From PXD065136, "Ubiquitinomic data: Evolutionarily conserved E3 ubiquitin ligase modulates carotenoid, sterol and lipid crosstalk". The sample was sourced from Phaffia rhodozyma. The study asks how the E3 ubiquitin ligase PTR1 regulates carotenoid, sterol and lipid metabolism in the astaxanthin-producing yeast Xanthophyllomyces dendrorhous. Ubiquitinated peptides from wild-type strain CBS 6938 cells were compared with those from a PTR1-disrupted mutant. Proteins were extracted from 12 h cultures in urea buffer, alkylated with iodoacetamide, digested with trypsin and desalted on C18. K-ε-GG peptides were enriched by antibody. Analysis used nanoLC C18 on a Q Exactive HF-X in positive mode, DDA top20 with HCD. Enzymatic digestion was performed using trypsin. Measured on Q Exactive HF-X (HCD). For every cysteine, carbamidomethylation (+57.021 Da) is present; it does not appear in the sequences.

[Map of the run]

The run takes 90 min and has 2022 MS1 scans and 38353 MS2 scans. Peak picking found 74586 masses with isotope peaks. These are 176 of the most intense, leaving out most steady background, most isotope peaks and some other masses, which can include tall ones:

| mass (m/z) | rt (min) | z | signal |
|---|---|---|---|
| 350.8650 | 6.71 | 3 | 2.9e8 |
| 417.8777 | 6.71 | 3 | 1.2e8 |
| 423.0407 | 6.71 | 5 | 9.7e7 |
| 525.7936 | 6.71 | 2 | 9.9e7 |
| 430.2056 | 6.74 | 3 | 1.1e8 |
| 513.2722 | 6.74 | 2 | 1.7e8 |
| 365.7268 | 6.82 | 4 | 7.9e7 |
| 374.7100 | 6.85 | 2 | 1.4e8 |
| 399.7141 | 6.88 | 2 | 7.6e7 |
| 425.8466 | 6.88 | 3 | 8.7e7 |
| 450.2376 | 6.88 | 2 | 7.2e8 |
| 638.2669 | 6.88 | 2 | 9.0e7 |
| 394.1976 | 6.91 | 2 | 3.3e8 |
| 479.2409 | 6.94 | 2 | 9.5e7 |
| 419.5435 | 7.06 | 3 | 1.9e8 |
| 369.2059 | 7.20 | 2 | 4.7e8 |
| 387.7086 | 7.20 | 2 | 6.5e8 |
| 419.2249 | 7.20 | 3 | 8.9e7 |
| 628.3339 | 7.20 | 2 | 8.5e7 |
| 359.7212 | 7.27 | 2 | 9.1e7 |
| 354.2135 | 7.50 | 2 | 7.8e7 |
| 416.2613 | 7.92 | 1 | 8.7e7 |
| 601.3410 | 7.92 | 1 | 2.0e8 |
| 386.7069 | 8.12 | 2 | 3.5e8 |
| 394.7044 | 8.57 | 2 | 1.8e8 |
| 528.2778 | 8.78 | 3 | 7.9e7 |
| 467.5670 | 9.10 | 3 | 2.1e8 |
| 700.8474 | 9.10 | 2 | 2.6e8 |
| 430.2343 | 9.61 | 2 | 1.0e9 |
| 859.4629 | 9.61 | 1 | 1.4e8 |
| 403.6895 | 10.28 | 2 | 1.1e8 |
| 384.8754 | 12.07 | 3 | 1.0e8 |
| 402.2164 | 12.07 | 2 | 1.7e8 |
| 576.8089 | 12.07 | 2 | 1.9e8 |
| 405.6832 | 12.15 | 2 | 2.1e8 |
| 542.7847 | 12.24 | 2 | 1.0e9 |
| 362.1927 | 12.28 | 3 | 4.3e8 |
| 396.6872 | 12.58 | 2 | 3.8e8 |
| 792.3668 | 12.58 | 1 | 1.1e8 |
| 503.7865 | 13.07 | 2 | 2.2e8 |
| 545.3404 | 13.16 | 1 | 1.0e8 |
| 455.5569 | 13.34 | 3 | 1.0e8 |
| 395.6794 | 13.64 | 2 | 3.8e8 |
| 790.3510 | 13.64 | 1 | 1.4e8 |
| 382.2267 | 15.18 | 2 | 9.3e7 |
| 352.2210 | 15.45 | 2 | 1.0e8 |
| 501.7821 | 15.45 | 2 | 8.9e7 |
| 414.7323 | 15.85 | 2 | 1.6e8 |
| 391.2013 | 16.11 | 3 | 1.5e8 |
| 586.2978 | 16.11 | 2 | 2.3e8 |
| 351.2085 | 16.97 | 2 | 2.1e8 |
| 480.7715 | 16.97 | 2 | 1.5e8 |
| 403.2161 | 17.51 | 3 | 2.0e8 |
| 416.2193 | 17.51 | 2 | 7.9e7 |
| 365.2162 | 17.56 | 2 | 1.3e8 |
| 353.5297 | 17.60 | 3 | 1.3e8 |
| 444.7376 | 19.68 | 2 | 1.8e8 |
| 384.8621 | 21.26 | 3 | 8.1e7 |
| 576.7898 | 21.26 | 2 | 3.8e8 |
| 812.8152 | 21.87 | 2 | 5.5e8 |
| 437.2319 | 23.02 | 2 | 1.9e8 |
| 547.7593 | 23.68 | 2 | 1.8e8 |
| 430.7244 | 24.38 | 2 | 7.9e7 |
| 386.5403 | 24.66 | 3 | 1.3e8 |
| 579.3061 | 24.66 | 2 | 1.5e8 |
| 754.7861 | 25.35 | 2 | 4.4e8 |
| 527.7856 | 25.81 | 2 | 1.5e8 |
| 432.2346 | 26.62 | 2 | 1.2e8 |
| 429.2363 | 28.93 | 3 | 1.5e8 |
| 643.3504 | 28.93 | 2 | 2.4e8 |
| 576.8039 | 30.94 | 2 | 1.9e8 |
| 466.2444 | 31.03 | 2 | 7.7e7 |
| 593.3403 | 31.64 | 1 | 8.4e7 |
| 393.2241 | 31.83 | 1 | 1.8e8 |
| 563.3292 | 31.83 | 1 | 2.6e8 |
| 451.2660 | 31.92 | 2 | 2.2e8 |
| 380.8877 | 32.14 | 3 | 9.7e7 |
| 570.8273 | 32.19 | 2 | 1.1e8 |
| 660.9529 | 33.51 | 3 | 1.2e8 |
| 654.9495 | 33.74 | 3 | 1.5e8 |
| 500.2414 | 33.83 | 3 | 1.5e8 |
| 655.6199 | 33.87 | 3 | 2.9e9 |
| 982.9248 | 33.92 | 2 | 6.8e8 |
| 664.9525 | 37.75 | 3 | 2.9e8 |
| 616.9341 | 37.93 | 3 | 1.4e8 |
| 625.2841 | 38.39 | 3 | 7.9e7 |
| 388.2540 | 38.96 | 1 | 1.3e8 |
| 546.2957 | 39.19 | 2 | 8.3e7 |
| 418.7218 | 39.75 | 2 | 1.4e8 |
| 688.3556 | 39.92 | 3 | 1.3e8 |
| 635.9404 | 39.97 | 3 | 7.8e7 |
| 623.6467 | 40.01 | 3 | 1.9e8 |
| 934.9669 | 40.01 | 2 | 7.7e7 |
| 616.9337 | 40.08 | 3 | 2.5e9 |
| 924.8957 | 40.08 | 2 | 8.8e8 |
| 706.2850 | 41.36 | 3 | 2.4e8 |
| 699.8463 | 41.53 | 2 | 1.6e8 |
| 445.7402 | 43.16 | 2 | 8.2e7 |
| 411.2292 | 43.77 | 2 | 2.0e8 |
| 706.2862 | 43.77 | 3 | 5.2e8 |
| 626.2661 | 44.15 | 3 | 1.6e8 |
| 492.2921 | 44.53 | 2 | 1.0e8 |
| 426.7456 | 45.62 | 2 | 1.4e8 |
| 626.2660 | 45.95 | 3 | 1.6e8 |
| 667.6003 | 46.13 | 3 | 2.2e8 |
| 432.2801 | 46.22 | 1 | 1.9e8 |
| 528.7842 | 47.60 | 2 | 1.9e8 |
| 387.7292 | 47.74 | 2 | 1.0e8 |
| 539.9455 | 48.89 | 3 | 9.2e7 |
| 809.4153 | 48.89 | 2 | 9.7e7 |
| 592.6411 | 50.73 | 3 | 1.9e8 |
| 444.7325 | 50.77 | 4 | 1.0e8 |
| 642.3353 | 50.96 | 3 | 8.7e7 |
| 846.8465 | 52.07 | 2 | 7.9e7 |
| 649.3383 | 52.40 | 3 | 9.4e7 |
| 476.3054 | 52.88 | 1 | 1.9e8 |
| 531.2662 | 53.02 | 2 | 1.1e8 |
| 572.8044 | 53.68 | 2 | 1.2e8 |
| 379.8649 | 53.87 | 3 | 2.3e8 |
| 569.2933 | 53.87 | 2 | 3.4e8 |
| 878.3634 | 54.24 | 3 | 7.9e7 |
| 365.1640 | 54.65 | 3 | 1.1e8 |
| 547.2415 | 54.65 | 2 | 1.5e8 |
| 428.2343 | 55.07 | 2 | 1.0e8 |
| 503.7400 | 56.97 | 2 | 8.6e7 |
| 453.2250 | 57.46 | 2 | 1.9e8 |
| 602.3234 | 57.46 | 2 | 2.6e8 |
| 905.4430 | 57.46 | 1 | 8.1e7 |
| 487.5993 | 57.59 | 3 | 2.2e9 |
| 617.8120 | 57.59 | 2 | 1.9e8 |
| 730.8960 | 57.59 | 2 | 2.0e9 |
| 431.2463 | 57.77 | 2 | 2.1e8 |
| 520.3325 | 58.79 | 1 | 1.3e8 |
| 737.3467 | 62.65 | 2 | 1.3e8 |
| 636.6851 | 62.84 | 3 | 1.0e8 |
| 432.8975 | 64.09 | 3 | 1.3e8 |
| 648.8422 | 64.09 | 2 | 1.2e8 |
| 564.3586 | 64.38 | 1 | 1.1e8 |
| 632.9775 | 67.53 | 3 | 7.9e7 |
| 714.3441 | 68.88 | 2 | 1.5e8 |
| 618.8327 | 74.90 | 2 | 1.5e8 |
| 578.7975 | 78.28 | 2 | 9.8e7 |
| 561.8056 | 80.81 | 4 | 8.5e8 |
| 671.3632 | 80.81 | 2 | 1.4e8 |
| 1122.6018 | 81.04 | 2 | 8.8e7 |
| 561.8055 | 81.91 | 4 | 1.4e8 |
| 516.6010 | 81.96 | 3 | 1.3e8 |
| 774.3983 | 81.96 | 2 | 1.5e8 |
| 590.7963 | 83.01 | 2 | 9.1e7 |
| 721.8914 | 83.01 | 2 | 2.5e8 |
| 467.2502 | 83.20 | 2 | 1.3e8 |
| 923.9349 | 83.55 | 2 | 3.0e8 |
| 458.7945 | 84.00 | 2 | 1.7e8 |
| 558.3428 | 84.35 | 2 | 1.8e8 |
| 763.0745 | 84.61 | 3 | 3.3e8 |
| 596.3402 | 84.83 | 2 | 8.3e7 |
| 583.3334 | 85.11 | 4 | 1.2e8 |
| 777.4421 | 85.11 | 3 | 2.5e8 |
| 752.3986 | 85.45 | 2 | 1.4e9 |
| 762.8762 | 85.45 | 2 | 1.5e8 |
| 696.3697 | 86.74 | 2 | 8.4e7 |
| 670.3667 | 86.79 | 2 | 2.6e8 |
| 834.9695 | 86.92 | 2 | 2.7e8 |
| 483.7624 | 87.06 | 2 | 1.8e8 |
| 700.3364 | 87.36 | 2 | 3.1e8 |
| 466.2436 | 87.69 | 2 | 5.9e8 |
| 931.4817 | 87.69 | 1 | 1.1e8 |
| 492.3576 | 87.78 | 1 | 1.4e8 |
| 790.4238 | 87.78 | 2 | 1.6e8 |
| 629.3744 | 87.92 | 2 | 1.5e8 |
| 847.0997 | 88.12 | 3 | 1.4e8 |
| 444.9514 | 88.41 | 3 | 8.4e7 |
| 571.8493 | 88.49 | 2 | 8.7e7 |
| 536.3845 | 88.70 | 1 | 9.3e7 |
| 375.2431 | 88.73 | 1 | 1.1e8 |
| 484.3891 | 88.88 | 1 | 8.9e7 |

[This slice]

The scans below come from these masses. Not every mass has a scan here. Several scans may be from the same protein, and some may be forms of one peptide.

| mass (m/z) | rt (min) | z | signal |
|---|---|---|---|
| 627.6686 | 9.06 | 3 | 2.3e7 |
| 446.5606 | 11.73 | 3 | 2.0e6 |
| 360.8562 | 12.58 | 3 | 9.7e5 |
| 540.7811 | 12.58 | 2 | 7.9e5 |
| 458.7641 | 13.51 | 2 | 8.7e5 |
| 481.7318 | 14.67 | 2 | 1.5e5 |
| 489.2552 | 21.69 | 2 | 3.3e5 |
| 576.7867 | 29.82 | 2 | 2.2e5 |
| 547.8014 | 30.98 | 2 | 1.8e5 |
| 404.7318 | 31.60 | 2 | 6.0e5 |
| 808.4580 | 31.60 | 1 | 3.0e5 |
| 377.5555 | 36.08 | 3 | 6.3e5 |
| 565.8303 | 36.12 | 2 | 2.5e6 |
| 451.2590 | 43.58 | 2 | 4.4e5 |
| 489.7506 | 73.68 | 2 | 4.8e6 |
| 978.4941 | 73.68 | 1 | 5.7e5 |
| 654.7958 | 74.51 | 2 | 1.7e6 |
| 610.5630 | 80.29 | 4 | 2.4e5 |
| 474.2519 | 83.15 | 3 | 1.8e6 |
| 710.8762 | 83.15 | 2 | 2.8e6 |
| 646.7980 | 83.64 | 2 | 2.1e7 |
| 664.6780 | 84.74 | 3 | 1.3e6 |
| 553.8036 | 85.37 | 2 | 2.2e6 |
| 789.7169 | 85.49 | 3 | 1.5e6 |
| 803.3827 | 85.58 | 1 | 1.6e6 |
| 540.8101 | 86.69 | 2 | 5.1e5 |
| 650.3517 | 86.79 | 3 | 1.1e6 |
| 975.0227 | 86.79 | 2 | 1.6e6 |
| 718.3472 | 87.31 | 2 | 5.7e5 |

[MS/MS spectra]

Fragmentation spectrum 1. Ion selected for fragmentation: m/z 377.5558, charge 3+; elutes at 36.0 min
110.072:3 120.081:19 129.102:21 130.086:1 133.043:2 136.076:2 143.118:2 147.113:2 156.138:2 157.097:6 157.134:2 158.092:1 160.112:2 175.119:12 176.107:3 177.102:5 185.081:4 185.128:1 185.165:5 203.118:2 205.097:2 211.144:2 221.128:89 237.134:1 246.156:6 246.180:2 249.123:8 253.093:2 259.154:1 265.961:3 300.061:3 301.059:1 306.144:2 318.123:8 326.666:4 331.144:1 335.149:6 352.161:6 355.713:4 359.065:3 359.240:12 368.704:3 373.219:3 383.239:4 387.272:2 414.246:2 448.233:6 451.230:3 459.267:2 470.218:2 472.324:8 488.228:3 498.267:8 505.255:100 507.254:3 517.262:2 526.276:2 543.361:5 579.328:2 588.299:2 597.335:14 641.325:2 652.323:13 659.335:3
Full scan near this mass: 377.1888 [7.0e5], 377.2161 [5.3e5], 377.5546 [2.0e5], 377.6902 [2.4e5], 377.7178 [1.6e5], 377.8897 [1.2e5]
Matches:
1. TKSEAAALLAR (confidence 90%)
Protein: Mitochondrial pyruvate carrier (A0A0F7SFE7, Phaffia rhodozyma)
Marked peaks: y1 175.119 | y3 359.240 | y4 472.324 | y2 246.156 | y5 543.361 | b7 659.335 | b6 588.299 | b5 517.262 | b7-H2O 641.325 | y1-NH3 158.092

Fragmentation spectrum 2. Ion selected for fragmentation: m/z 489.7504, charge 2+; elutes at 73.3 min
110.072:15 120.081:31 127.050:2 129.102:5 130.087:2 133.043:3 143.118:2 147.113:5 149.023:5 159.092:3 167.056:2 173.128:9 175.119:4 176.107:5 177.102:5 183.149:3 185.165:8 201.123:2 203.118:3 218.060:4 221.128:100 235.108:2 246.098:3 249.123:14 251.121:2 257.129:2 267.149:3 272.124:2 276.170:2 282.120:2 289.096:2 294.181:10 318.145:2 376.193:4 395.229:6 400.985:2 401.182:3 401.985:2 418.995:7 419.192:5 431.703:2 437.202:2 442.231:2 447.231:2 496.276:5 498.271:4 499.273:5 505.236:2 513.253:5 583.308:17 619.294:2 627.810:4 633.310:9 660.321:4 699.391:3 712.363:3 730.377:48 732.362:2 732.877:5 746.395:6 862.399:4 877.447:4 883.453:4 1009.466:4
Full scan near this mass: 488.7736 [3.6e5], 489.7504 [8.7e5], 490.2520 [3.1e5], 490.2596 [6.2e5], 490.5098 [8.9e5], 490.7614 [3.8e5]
Matches:
1. TFFSTTFK (confidence 99%)
Protein: RNA 3'-terminal phosphate cyclase (A0A0F7SQ43, Phaffia rhodozyma)
Marked peaks: a2 221.128 | y6 730.377 | immonium F 120.081 | y5 583.308 | b2 249.123 | y2 294.181 | y3 395.229 | y1 147.113 | y1-H2O 129.102 | y4 496.276 | y7 877.447 | y6-H2O 712.363 | y1-NH3 130.087 | internal FS 235.108 | y2-H2O 276.170 | internal FSTT 437.202

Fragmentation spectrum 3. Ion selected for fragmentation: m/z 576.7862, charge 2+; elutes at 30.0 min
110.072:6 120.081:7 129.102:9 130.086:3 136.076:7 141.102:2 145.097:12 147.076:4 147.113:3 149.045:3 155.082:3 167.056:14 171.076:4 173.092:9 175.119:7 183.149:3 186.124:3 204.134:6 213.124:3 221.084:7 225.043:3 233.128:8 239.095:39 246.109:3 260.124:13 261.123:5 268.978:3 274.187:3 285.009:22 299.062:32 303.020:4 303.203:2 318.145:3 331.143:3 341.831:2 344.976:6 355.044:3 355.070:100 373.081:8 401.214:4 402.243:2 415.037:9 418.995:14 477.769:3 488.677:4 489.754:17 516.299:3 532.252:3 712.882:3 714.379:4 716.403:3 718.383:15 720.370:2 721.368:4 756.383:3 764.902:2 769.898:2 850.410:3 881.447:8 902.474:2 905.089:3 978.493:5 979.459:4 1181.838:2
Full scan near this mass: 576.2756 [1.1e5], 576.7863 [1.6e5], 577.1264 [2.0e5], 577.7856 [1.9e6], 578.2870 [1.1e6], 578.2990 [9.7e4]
Matches:
1. SSPYGQSIASR (confidence 90%)
Protein: Invasion-inducing protein TIAM1/CDC24 and related RhoGEF GTPases (A0A0F7SRI7, Phaffia rhodozyma)
Marked peaks: y9^2 489.754 | y7 718.383 | y8 881.447 | y1 175.119 | immonium Y 136.076 | y9 978.493 | a2 147.076

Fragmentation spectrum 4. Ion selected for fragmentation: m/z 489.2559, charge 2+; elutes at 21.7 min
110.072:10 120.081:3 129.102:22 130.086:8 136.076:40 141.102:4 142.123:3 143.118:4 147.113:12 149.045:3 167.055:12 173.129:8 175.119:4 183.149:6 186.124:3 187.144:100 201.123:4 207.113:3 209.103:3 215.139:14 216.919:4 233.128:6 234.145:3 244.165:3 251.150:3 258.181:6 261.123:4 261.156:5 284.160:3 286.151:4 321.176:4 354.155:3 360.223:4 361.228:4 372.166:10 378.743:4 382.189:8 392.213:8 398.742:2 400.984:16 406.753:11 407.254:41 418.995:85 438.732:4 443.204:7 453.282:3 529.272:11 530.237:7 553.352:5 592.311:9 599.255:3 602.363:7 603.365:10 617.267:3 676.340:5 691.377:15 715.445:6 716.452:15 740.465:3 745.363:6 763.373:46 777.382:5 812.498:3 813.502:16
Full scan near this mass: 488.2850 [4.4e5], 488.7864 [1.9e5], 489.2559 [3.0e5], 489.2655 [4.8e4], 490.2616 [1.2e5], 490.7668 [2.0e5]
Matches:
1. TISFHASSK (confidence 99%)
Protein: Phospholipid-transporting ATPase (A0A0F7SPY3, Phaffia rhodozyma)
Marked peaks: a2 187.144 | y7 763.373 | y1-H2O 129.102 | b2 215.139 | y1 147.113 | y5 529.272 | immonium H 110.072 | internal SFH 372.166 | y7^2 382.189 | y1-NH3 130.086 | y4 392.213 | internal SFHA 443.204 | y7-H2O 745.363 | y6 676.340 | y8^2 438.732 | y3 321.176 | b3-H2O 284.160 | y2 234.145 | immonium F 120.081 | internal SFH-H2O 354.155

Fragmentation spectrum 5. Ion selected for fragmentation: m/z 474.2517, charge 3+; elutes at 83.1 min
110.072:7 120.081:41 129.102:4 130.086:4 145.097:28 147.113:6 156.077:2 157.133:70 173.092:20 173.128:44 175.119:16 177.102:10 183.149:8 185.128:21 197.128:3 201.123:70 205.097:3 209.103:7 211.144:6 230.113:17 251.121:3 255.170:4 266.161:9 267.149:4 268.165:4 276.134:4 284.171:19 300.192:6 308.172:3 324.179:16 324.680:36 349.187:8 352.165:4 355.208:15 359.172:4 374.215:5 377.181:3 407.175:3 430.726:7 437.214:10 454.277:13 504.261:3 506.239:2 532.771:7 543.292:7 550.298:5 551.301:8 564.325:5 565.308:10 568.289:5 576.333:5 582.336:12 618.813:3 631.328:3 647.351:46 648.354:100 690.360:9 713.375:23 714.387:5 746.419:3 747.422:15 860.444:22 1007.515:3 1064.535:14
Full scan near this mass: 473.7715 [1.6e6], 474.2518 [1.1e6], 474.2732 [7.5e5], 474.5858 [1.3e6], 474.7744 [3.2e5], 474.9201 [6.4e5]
Matches:
1. ALTAGFFMQVAHK (confidence 99%)
Protein: RNA helicase (A0A0F7SK63, Phaffia rhodozyma)
Marked peaks: a2 157.133 | immonium F 120.081 | y6 713.375 | y7 860.444 | b2 185.128 | y2 284.171 | internal TAG 230.113 | y3 355.208 | y9 1064.535 | y4 454.277 | y5 582.336 | y5-NH3 565.308 | b7-H2O 690.360 | y2-H2O 266.161 | y9^2 532.771 | b6-H2O 543.292 | immonium H 110.072 | y7^2 430.726 | y1 147.113 | y10^2 568.289 | internal GFF 352.165 | internal MQV 359.172 | internal AGF 276.134 | y1-H2O 129.102 | b3-H2O 268.165 | y1-NH3 130.086 | internal TAGF 377.181 | y8^2 504.261 | internal VAH 308.172 | y8 1007.515 | internal FMQ 407.175 | y11^2 618.813 | internal FMQV 506.239

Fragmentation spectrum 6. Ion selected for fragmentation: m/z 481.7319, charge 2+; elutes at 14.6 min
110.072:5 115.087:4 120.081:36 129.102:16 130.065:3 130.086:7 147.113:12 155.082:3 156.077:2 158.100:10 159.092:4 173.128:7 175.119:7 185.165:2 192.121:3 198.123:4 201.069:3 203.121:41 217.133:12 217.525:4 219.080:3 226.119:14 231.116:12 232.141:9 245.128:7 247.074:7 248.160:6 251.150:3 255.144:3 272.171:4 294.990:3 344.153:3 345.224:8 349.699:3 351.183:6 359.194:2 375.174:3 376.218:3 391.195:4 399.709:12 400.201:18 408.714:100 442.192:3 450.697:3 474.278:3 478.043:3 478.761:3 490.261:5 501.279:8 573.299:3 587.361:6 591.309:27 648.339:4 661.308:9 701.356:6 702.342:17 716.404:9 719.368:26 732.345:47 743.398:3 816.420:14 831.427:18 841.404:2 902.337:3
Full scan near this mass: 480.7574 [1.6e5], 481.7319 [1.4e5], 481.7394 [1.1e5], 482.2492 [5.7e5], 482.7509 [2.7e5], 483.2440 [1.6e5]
Matches:
1. MVACTQPR (confidence 99%)
Protein: RNA helicase (A0A0F7SK63, Phaffia rhodozyma)
Marked peaks: y6 732.345 | a2 203.121 | b2 231.116 | y5 661.308 | y4 501.279 | y1 175.119 | y2 272.171 | y2-NH3 255.144

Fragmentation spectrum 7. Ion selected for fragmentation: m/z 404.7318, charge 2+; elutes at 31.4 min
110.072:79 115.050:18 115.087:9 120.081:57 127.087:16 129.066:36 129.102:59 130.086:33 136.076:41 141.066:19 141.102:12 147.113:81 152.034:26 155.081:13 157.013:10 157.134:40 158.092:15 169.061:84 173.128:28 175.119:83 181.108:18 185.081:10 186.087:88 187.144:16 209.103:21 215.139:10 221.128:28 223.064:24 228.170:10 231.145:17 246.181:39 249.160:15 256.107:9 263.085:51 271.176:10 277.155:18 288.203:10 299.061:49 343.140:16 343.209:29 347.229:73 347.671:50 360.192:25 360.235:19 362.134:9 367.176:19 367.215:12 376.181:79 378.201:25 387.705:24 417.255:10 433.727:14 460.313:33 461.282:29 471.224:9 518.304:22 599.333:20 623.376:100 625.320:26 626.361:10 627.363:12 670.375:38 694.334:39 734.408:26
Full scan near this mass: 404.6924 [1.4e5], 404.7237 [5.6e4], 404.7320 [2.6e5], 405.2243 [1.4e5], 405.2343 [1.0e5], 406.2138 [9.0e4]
Matches:
1. GQYLTVK (confidence 99%)
Protein: RNA helicase (A0A0F7SK63, Phaffia rhodozyma)
Marked peaks: y5 623.376 | b2 186.087 | b2-NH3 169.061 | y1 147.113 | y3 347.229 | y1-H2O 129.102 | immonium Y 136.076 | y2 246.181 | y1-NH3 130.086 | y4 460.313 | y6-NH3 734.408 | internal YLT 378.201 | internal YLT-H2O 360.192 | a2 158.092 | y6-H2O^2 367.215 | y2-H2O 228.170

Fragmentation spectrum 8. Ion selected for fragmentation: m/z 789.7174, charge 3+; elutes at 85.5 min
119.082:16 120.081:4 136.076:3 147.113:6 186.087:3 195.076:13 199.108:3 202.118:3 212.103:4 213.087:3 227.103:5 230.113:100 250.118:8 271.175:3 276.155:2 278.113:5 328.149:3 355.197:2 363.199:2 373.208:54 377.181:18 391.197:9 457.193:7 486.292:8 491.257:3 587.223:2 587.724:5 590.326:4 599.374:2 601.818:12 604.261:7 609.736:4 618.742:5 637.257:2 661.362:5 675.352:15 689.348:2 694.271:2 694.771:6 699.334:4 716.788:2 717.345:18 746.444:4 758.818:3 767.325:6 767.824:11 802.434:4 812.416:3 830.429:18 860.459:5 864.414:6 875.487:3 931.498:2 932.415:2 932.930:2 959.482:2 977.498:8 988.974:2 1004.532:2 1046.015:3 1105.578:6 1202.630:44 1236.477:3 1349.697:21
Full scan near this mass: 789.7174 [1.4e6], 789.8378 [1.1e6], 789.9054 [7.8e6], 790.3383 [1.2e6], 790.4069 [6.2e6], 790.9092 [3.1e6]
Matches:
1. NYLLFACHMTNAAAQAVQTSR (confidence 90%)
Protein: Mitochondrial pyruvate carrier (A0A0F7SFE7, Phaffia rhodozyma)
Marked peaks: b3 391.197 | a2 250.118 | b7-H2O 864.414 | b2 278.113 | y8 860.459 | y6 661.362 | y5 590.326 | immonium F 120.081 | immonium Y 136.076 | y4 491.257 | y18^2 988.974 | y9 931.498 | y3 363.199
Further peaks fit a co-eluting peptide: TQFPTEEFLIPEK, 2+, precursor 789.91. Ions: y1 147.113 | b2 230.113 | y2 276.155 | y3 373.208 | b3 377.181 | y4 486.292 | y5 599.374 | y6 746.444 | y7 875.487 | y8 1004.532 | y9 1105.578 | y10 1202.630 | y11 1349.697

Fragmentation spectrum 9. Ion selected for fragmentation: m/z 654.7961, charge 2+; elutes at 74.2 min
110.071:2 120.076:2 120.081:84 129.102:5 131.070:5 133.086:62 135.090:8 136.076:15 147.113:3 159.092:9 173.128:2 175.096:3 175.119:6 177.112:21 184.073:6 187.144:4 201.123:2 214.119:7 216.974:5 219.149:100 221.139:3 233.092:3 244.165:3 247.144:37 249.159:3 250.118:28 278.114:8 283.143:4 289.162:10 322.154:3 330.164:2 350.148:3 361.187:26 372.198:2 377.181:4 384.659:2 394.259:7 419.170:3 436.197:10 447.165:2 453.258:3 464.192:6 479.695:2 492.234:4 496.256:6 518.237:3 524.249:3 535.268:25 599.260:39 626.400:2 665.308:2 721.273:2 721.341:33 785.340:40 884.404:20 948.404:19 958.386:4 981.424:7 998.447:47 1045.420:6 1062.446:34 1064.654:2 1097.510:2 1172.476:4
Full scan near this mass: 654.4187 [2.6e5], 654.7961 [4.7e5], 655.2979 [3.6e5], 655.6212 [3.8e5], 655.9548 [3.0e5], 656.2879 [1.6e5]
Matches:
1. FVNYWYM[+15.9949]GGR (confidence 99%)
Protein: Mitochondrial pyruvate carrier (A0A0F7SFE7, Phaffia rhodozyma)
Marked peaks: a2 219.149 | immonium F 120.081 | y8-CH4SO 998.447 | y6 785.340 | y5 599.260 | b2 247.144 | y8 1062.446 | y6-CH4SO 721.341 | internal NY-CO 250.118 | b3 361.187 | y7-CH4SO 884.404 | y7 948.404 | immonium Y 136.076 | y4 436.197 | y3 289.162 | immonium W 159.092 | internal NY 278.114 | internal VN 214.119 | y1 175.119 | y8-NH3 1045.420 | internal NYW 464.192 | a4 496.256 | internal VNY 377.181 | internal YW-CO 322.154 | internal YW 350.148 | b4 524.249 | y4-NH3 419.170 | y6-NH3^2 384.659 | y4-CH4SO 372.198 | y9-CH4SO 1097.510

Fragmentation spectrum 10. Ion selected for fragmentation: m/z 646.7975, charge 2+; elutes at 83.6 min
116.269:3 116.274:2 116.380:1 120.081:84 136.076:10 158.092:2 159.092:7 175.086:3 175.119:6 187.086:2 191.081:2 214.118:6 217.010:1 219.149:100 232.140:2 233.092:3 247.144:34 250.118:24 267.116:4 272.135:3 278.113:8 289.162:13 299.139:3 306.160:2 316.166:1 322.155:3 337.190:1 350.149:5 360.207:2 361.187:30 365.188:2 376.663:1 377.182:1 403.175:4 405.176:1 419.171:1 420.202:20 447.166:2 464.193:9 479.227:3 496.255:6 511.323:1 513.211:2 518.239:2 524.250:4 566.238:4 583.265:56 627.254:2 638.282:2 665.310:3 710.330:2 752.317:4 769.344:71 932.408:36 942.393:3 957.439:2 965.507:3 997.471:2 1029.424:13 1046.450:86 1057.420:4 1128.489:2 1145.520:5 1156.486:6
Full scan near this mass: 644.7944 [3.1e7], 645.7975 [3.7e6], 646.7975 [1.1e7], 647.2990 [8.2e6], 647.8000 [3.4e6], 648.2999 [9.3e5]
Relative to scan 9, this peptide measures about 16.00 Da lighter. The peaks in common include scan 9's b2, b3, b4, y1 and y3. Moved by the same mass: that scan's y4 to 420.202, y5 to 583.265, y6 to 769.344, y7 to 932.408, y8 to 1046.450.
Matches:
1. FVNYWYMGGR (confidence 99%)
Protein: Mitochondrial pyruvate carrier (A0A0F7SFE7, Phaffia rhodozyma)
Marked peaks: a2 219.149 | y8 1046.450 | immonium F 120.081 | y6 769.344 | y5 583.265 | y7 932.408 | b2 247.144 | b3 361.187 | internal NY-CO 250.118 | y4 420.202 | y3 289.162 | y8-NH3 1029.424 | immonium Y 136.076 | internal NYW 464.193 | internal NY 278.113 | immonium W 159.092 | a4 496.255 | y1 175.119 | internal VN 214.118 | y9 1145.520 | internal YW 350.149 | y4-NH3 403.175 | y5-NH3 566.238 | y6-NH3 752.317 | b4 524.250 | internal YW-CO 322.155 | y3-NH3 272.135 | y2 232.140 | y1-NH3 158.092 | internal NYWY 627.254 | internal YWY 513.211 | y9-NH3 1128.489 | prec-NH3^2 638.282 | b5 710.330 | y6-NH3^2 376.663 | internal VNY 377.182

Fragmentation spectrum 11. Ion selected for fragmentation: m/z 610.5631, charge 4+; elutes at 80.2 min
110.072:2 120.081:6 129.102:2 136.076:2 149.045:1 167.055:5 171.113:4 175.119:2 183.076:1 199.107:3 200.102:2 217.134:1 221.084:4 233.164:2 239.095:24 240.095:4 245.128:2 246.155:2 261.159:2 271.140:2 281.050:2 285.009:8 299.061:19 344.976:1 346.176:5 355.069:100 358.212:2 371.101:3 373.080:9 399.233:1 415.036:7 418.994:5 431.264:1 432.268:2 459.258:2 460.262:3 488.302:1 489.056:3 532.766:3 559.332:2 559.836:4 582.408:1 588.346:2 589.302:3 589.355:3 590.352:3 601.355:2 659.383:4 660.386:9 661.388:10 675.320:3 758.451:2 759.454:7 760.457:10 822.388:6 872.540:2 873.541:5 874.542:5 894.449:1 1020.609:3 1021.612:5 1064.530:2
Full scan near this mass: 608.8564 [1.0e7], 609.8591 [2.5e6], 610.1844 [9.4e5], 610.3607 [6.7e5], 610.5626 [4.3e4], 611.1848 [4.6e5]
Matches:
1. AQFVHPDGDHITLLNVYHAYK as its M+1 isotope (confidence 45%)
Protein: RNA helicase (A0A0F7SK63, Phaffia rhodozyma), if the peptide is right
Marked peaks: immonium F 120.081 | immonium H 110.072 | y1-H2O 129.102 | b2 200.102 | immonium Y 136.076 | b2-NH3 183.076 | y7 894.449

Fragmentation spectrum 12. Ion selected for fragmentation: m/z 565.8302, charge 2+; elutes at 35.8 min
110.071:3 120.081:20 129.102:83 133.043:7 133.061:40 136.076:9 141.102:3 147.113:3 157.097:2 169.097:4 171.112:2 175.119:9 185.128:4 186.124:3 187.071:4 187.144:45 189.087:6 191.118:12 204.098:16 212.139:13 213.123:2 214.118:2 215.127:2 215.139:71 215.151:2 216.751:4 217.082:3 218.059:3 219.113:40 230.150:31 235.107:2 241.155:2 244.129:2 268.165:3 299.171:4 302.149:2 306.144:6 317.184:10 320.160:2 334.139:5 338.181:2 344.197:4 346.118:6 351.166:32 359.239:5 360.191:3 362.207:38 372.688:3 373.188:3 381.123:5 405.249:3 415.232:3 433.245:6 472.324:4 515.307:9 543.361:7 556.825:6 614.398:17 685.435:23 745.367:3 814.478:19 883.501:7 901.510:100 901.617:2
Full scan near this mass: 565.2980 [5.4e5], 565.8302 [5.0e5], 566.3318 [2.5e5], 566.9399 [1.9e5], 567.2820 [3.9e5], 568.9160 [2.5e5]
Same neutral mass as scan 1, in a different charge state and at about the same time. Recurring here: scan 1's y1, y3, y4 and y5.
Matches:
1. TKSEAAALLAR (confidence 99%)
Protein: Mitochondrial pyruvate carrier (A0A0F7SFE7, Phaffia rhodozyma)
Marked peaks: y9 901.510 | b2 230.150 | y7 685.435 | y8 814.478 | y6 614.398 | b2-H2O 212.139 | b3 317.184 | y1 175.119 | y10^2 515.307 | y5 543.361 | y9-H2O 883.501 | prec-H2O^2 556.825 | y3 359.239 | y4 472.324 | b3-H2O 299.171 | b2-NH3 213.123 | internal AAA 214.118

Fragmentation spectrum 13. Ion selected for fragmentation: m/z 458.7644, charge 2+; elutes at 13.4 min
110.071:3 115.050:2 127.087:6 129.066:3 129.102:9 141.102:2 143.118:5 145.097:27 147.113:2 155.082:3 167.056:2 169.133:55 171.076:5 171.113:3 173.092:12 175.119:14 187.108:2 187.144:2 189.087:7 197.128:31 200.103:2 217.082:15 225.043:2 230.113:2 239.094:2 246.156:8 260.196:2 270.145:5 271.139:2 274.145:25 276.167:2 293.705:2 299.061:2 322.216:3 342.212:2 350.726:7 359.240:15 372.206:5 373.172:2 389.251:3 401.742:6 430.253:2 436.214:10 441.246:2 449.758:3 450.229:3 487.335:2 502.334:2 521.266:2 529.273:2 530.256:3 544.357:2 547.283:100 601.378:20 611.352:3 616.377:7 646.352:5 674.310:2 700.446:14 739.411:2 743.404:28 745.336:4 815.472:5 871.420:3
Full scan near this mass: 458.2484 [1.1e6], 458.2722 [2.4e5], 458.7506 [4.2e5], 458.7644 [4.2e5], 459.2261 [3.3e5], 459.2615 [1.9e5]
Matches:
1. TDVK[+114.0429]IAR (confidence 99%)
Protein: RNA helicase (A0A0F7SK63, Phaffia rhodozyma)
Marked peaks: y4 601.378 | y3 359.240 | b2 217.082 | y5 700.446 | y1 175.119 | y2 246.156 | a2 189.087 | y5^2 350.726 | y6 815.472 | prec-H2O^2 449.758 | y3-NH3 342.212

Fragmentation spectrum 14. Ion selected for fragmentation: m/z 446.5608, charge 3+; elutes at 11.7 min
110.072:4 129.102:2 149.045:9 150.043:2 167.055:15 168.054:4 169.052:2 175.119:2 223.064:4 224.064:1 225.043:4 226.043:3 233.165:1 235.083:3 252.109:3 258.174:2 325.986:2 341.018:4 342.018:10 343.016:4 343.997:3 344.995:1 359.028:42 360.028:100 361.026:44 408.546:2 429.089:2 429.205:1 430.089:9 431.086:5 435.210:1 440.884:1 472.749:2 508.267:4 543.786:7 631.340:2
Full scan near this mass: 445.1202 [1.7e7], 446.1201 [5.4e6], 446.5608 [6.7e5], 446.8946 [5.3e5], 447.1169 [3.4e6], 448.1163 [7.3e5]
Matches:
1. NHAAAGGEDALRR (confidence 90%)
Protein: Mitochondrial pyruvate carrier (A0A0F7SFE7, Phaffia rhodozyma)
Marked peaks: y11^2 543.786 | y10^2 508.267 | immonium H 110.072 | b2-NH3 235.083 | b2 252.109 | y4^2 258.174 | y12^3 408.546 | y1 175.119 | y9^2 472.749 | prec-NH3^3 440.884

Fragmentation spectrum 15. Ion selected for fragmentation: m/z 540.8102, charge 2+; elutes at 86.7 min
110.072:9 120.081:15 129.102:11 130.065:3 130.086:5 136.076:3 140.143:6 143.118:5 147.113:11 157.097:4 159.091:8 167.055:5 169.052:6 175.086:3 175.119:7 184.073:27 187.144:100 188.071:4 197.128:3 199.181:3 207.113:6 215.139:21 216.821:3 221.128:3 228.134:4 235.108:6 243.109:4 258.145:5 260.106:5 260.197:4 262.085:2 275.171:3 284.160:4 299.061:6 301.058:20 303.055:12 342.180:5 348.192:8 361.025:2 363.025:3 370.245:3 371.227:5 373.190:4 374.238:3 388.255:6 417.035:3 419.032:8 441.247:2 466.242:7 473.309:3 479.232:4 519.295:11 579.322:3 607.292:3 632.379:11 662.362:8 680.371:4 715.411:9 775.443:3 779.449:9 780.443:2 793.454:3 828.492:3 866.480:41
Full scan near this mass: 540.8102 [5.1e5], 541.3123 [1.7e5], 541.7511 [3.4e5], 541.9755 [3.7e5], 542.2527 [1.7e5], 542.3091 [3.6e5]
Matches:
1. TLSFLMQLK (confidence 99%)
Protein: Invasion-inducing protein TIAM1/CDC24 and related RhoGEF GTPases (A0A0F7SRI7, Phaffia rhodozyma)
Marked peaks: a2 187.144 | y7 866.480 | b2 215.139 | immonium F 120.081 | y5 632.379 | y4 519.295 | y1-H2O 129.102 | y1 147.113 | y6 779.449 | internal LSF 348.192 | internal SF-CO 207.113 | internal SF 235.108 | y3 388.255 | y3-NH3 371.227 | internal MQ 260.106 | y1-NH3 130.086 | internal LMQ 373.190 | y2 260.197 | internal SFLM 479.232 | b3-H2O 284.160 | y3-H2O 370.245 | b2-H2O 197.128

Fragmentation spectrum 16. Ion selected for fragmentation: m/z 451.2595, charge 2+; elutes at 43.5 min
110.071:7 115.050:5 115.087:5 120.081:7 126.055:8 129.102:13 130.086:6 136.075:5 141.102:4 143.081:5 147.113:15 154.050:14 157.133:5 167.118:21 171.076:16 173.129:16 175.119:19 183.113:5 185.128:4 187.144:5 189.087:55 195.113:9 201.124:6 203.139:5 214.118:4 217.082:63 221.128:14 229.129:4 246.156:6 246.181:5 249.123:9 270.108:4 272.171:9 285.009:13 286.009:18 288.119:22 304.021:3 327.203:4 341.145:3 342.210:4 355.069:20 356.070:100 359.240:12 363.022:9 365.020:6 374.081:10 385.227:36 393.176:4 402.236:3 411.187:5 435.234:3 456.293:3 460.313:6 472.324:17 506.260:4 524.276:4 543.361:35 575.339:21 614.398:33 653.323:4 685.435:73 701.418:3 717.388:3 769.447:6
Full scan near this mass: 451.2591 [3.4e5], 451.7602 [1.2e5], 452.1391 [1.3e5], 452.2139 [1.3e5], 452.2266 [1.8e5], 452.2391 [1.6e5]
Against scan 1, the neutral mass is about 229.14 Da lighter. The peaks in common include scan 1's y1, y2, y3, y4 and y5. Shifted by that mass: that scan's b5 to 288.119 (b3 here).
Matches:
1. SEAAALLAR (confidence 99%)
Protein: Mitochondrial pyruvate carrier (A0A0F7SFE7, Phaffia rhodozyma)
Marked peaks: y7 685.435 | b2 217.082 | a2 189.087 | y5 543.361 | y6 614.398 | b3 288.119 | y1 175.119 | y4 472.324 | y3 359.240 | y2 246.156 | internal AA-CO 115.087 | internal AL-CO 157.133 | internal AA 143.081 | internal AAA 214.118 | y2-NH3 229.129 | b3-H2O 270.108 | y3-NH3 342.210 | internal AAAL 327.203 | internal AL 185.128 | b4-H2O 341.145

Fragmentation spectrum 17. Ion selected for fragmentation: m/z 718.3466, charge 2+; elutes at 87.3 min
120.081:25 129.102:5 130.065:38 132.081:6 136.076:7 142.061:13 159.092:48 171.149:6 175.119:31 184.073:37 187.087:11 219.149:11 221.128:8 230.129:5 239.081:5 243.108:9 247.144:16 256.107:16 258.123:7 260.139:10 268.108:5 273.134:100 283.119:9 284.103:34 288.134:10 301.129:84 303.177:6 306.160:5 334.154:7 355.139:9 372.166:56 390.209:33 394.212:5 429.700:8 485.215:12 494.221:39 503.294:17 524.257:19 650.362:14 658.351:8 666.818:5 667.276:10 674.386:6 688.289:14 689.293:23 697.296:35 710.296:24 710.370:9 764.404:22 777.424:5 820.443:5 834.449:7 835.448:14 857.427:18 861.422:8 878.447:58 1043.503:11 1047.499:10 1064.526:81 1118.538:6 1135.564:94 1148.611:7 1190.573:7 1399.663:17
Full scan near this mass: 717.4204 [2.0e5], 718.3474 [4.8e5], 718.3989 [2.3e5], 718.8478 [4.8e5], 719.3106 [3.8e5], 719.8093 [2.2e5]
Matches:
1. NWAWNNFLSQR (confidence 99%)
Protein: RNA helicase (A0A0F7SK63, Phaffia rhodozyma)
Marked peaks: a2 273.134 | y9 1135.564 | b2 301.129 | y8 1064.526 | y7 878.447 | b3 372.166 | immonium W 159.092 | b2-NH3 284.103 | y3 390.209 | y1 175.119 | immonium F 120.081 | y6 764.404 | y8-NH3^2 524.257 | y4 503.294 | y5 650.362 | y8-NH3 1047.499 | b3-NH3 355.139 | b2-H2O 283.119 | y7-NH3 861.422 | internal WA 258.123 | y9-NH3 1118.538 | y2 303.177 | internal WA-CO 230.129

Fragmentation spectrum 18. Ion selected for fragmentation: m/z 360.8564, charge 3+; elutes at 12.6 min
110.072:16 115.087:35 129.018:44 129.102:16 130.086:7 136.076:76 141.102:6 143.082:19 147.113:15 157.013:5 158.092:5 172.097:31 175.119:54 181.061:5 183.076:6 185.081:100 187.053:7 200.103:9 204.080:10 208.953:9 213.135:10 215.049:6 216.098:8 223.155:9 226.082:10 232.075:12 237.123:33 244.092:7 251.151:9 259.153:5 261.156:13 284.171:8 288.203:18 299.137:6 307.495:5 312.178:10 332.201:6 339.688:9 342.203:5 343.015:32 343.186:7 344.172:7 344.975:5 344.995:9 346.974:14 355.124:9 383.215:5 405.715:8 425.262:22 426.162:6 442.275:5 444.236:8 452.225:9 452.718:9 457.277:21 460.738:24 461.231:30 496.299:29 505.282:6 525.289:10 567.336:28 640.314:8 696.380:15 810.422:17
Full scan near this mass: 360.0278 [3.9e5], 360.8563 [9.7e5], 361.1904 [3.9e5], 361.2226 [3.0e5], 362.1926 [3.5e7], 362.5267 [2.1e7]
Matches:
1. AAQNEAAHLR (confidence 99%)
Protein: Mitochondrial pyruvate carrier (A0A0F7SFE7, Phaffia rhodozyma)
Marked peaks: y1 175.119 | a2 115.087 | y8-NH3^2 461.231 | y4 496.299 | y5 567.336 | y8-H2O^2 460.738 | y3 425.262 | b2 143.082 | y2 288.203 | y7 810.422 | immonium H 110.072 | y6 696.380 | y3^2 213.135 | y6-H2O^2 339.688 | y5^2 284.171 | y7^2 405.715 | y1-NH3 158.092

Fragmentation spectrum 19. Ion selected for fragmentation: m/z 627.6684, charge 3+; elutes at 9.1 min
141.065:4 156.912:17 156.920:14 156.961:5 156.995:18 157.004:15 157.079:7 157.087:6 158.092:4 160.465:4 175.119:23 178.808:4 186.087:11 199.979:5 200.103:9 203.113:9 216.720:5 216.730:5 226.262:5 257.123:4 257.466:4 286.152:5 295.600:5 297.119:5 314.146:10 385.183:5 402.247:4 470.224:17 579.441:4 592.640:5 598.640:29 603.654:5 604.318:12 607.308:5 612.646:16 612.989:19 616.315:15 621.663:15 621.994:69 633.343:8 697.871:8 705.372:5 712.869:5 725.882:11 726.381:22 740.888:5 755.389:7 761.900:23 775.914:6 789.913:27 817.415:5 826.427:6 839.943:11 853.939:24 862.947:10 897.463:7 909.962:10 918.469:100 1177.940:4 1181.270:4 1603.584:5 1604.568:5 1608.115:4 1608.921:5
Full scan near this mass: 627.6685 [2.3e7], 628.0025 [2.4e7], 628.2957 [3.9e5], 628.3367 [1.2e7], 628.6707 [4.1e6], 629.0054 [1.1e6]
Matches: no peptide assigned

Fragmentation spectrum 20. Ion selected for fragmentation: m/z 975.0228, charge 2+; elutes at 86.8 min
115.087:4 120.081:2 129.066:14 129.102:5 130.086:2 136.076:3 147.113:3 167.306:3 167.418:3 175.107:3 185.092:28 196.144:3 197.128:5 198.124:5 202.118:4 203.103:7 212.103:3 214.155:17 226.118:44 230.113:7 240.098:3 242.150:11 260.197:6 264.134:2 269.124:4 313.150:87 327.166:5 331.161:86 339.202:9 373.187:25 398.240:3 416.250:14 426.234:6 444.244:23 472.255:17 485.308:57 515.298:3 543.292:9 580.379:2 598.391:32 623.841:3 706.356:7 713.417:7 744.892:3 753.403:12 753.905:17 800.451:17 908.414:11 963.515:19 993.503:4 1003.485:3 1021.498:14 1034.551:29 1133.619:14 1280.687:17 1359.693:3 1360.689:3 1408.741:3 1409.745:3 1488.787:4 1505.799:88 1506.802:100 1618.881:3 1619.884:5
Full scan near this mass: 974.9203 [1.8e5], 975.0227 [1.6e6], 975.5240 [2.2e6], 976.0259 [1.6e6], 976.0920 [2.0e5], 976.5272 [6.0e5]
Matches:
1. TTQIPQFVAYSDLPQLK (confidence 99%)
Protein: RNA helicase (A0A0F7SK63, Phaffia rhodozyma)
Marked peaks: y13+i 1506.802 | y13 1505.799 | b3-H2O 313.150 | b3 331.161 | y4 485.308 | internal PQ 226.118 | y5 598.391 | y9 1034.551 | b2-H2O 185.092 | internal PQF 373.187 | b4 444.244 | y8 963.515 | y7 800.451 | internal PQFV 472.255 | y13^2+i 753.905 | internal QI-CO 214.155 | y11 1280.687 | a4 416.250 | y10 1133.619 | y13^2 753.403 | internal QI 242.150 | internal PQFVA 543.292 | internal QIP 339.202 | b2 203.103 | internal TQ 230.113 | internal PQFVAY 706.356 | y6 713.417 | b4-H2O 426.234 | y2 260.197 | internal PQ-CO 198.124 | y1-H2O 129.102 | y14+i 1619.884 | internal TQ-CO 202.118 | y12+i 1409.745 | immonium Y 136.076 | y1 147.113 | y13-NH3^2 744.892 | y12 1408.741 | y14 1618.881 | internal TQ-H2O 212.103 | a2 175.107 | immonium F 120.081 | y1-NH3 130.086

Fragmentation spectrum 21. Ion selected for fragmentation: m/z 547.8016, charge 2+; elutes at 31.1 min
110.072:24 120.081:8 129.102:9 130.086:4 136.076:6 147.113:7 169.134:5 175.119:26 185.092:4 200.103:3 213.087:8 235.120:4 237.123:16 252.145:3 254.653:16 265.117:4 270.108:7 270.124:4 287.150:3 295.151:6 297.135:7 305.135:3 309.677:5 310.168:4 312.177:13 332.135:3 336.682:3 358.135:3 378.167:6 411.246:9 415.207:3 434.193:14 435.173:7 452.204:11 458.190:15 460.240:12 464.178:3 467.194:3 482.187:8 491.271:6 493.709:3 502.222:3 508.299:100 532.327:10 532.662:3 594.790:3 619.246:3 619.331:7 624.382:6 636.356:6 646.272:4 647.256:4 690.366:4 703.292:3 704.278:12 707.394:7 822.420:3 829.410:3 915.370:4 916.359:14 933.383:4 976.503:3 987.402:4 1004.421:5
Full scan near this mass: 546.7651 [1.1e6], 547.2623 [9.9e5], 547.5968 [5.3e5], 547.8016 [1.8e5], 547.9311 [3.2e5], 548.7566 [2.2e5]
Matches:
1. DNQIVQLHK (confidence 30%)
Protein: RNA helicase (A0A0F7SK63, Phaffia rhodozyma), if the peptide is right
Marked peaks: immonium H 110.072 | y1-H2O 129.102 | y1 147.113 | y5 624.382 | y1-NH3 130.086 | b3 358.135
Further peaks fit a co-eluting peptide: QWHPDGPDAQPVHR, 3+, precursor 547.26. Ions: y1 175.119 | y2 312.177 | y3 411.246 | b3 452.204 | y4 508.299 | y5 636.356 | y6 707.394 | y7 822.420 | b8 933.383 | b9 1004.421

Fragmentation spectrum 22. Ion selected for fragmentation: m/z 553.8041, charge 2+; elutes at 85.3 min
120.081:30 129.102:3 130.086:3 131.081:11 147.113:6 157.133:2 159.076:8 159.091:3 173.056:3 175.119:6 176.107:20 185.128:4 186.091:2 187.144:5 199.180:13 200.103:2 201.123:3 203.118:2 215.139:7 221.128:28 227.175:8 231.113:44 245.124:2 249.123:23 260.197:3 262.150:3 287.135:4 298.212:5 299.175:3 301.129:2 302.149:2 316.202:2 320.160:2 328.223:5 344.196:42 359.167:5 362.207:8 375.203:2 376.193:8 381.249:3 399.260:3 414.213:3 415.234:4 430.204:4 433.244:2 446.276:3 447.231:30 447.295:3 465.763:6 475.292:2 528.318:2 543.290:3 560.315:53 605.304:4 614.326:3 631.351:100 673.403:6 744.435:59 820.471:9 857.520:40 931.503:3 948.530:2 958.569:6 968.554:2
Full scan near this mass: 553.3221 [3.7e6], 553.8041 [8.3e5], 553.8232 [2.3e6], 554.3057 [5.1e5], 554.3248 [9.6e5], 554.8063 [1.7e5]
Matches:
1. SAQFINWLK (confidence 99%)
Protein: Mitochondrial pyruvate carrier (A0A0F7SFE7, Phaffia rhodozyma)
Marked peaks: y4 560.315 | immonium F 120.081 | a2 131.081 | y6 820.471 | b2 159.076 | y5 673.403 | y1 147.113 | b3 287.135 | y2 260.197 | y7-NH3 931.503 | internal INW 414.213 | y4-NH3 543.290 | y1-NH3 130.086 | y3 446.276 | y1-H2O 129.102 | immonium W 159.091 | y7 948.530 | internal FIN 375.203

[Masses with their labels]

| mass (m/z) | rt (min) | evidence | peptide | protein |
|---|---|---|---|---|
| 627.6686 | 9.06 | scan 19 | not assigned | - |
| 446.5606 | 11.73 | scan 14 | NHAAAGGEDALRR | Mitochondrial pyruvate carrier (A0A0F7SFE7) |
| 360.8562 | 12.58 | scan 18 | AAQNEAAHLR | Mitochondrial pyruvate carrier (A0A0F7SFE7) |
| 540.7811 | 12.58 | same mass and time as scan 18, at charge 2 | AAQNEAAHLR | Mitochondrial pyruvate carrier (A0A0F7SFE7) |
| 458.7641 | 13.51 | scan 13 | TDVK[+114.0429]IAR | RNA helicase (A0A0F7SK63) |
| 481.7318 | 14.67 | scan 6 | MVACTQPR | RNA helicase (A0A0F7SK63) |
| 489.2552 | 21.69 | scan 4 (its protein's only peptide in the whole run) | TISFHASSK | Phospholipid-transporting ATPase (A0A0F7SPY3) (rests on one peptide) |
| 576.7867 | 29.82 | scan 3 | SSPYGQSIASR | Invasion-inducing protein TIAM1/CDC24 and related RhoGEF GTPases (A0A0F7SRI7) |
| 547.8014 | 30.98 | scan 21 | DNQIVQLHK (only a guess) | RNA helicase (A0A0F7SK63), if the peptide is right |
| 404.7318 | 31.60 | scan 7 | GQYLTVK | RNA helicase (A0A0F7SK63) |
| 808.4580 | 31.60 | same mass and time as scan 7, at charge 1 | GQYLTVK | RNA helicase (A0A0F7SK63) |
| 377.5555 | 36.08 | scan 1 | TKSEAAALLAR | Mitochondrial pyruvate carrier (A0A0F7SFE7) |
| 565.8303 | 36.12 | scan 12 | TKSEAAALLAR | Mitochondrial pyruvate carrier (A0A0F7SFE7) |
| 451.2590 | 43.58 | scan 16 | SEAAALLAR | Mitochondrial pyruvate carrier (A0A0F7SFE7) |
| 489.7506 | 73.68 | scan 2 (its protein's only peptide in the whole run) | TFFSTTFK | RNA 3'-terminal phosphate cyclase (A0A0F7SQ43) (rests on one peptide) |
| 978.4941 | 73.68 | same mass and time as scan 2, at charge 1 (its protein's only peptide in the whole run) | TFFSTTFK | RNA 3'-terminal phosphate cyclase (A0A0F7SQ43) (rests on one peptide) |
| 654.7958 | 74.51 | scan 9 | FVNYWYM[+15.9949]GGR | Mitochondrial pyruvate carrier (A0A0F7SFE7) |
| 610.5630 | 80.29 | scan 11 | AQFVHPDGDHITLLNVYHAYK as its M+1 isotope (only a guess) | RNA helicase (A0A0F7SK63), if the peptide is right |
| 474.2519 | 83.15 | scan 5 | ALTAGFFMQVAHK | RNA helicase (A0A0F7SK63) |
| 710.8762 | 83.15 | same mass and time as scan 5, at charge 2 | ALTAGFFMQVAHK | RNA helicase (A0A0F7SK63) |
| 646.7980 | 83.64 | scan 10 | FVNYWYMGGR | Mitochondrial pyruvate carrier (A0A0F7SFE7) |
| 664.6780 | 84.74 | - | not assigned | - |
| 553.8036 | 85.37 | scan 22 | SAQFINWLK | Mitochondrial pyruvate carrier (A0A0F7SFE7) |
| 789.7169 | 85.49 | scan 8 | NYLLFACHMTNAAAQAVQTSR | Mitochondrial pyruvate carrier (A0A0F7SFE7) |
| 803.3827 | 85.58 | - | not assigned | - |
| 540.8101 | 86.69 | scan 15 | TLSFLMQLK | Invasion-inducing protein TIAM1/CDC24 and related RhoGEF GTPases (A0A0F7SRI7) |
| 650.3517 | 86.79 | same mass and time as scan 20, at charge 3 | TTQIPQFVAYSDLPQLK | RNA helicase (A0A0F7SK63) |
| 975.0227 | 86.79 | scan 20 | TTQIPQFVAYSDLPQLK | RNA helicase (A0A0F7SK63) |
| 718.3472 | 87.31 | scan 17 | NWAWNNFLSQR | RNA helicase (A0A0F7SK63) |

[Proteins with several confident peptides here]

- Scans 1, 8, 9, 10, 12, 14, 16, 18 and 22: 7 peptides of Mitochondrial pyruvate carrier (A0A0F7SFE7, Phaffia rhodozyma). These scans cover residues 2-10, 73-103, 147-156, 177-187 and 202-214 of its 259 residues.
- Scans 3 and 15: 2 peptides of Invasion-inducing protein TIAM1/CDC24 and related RhoGEF GTPases (A0A0F7SRI7, Phaffia rhodozyma). These scans cover residues 31-41 and 220-228 of its 1190 residues.
- Scans 5, 6, 7, 13, 17 and 20: 6 peptides of RNA helicase (A0A0F7SK63, Phaffia rhodozyma). These scans cover residues 24-30, 89-105, 108-115, 573-583, 623-635 and 640-646 of its 741 residues. Scans 11 and 21 may belong here too.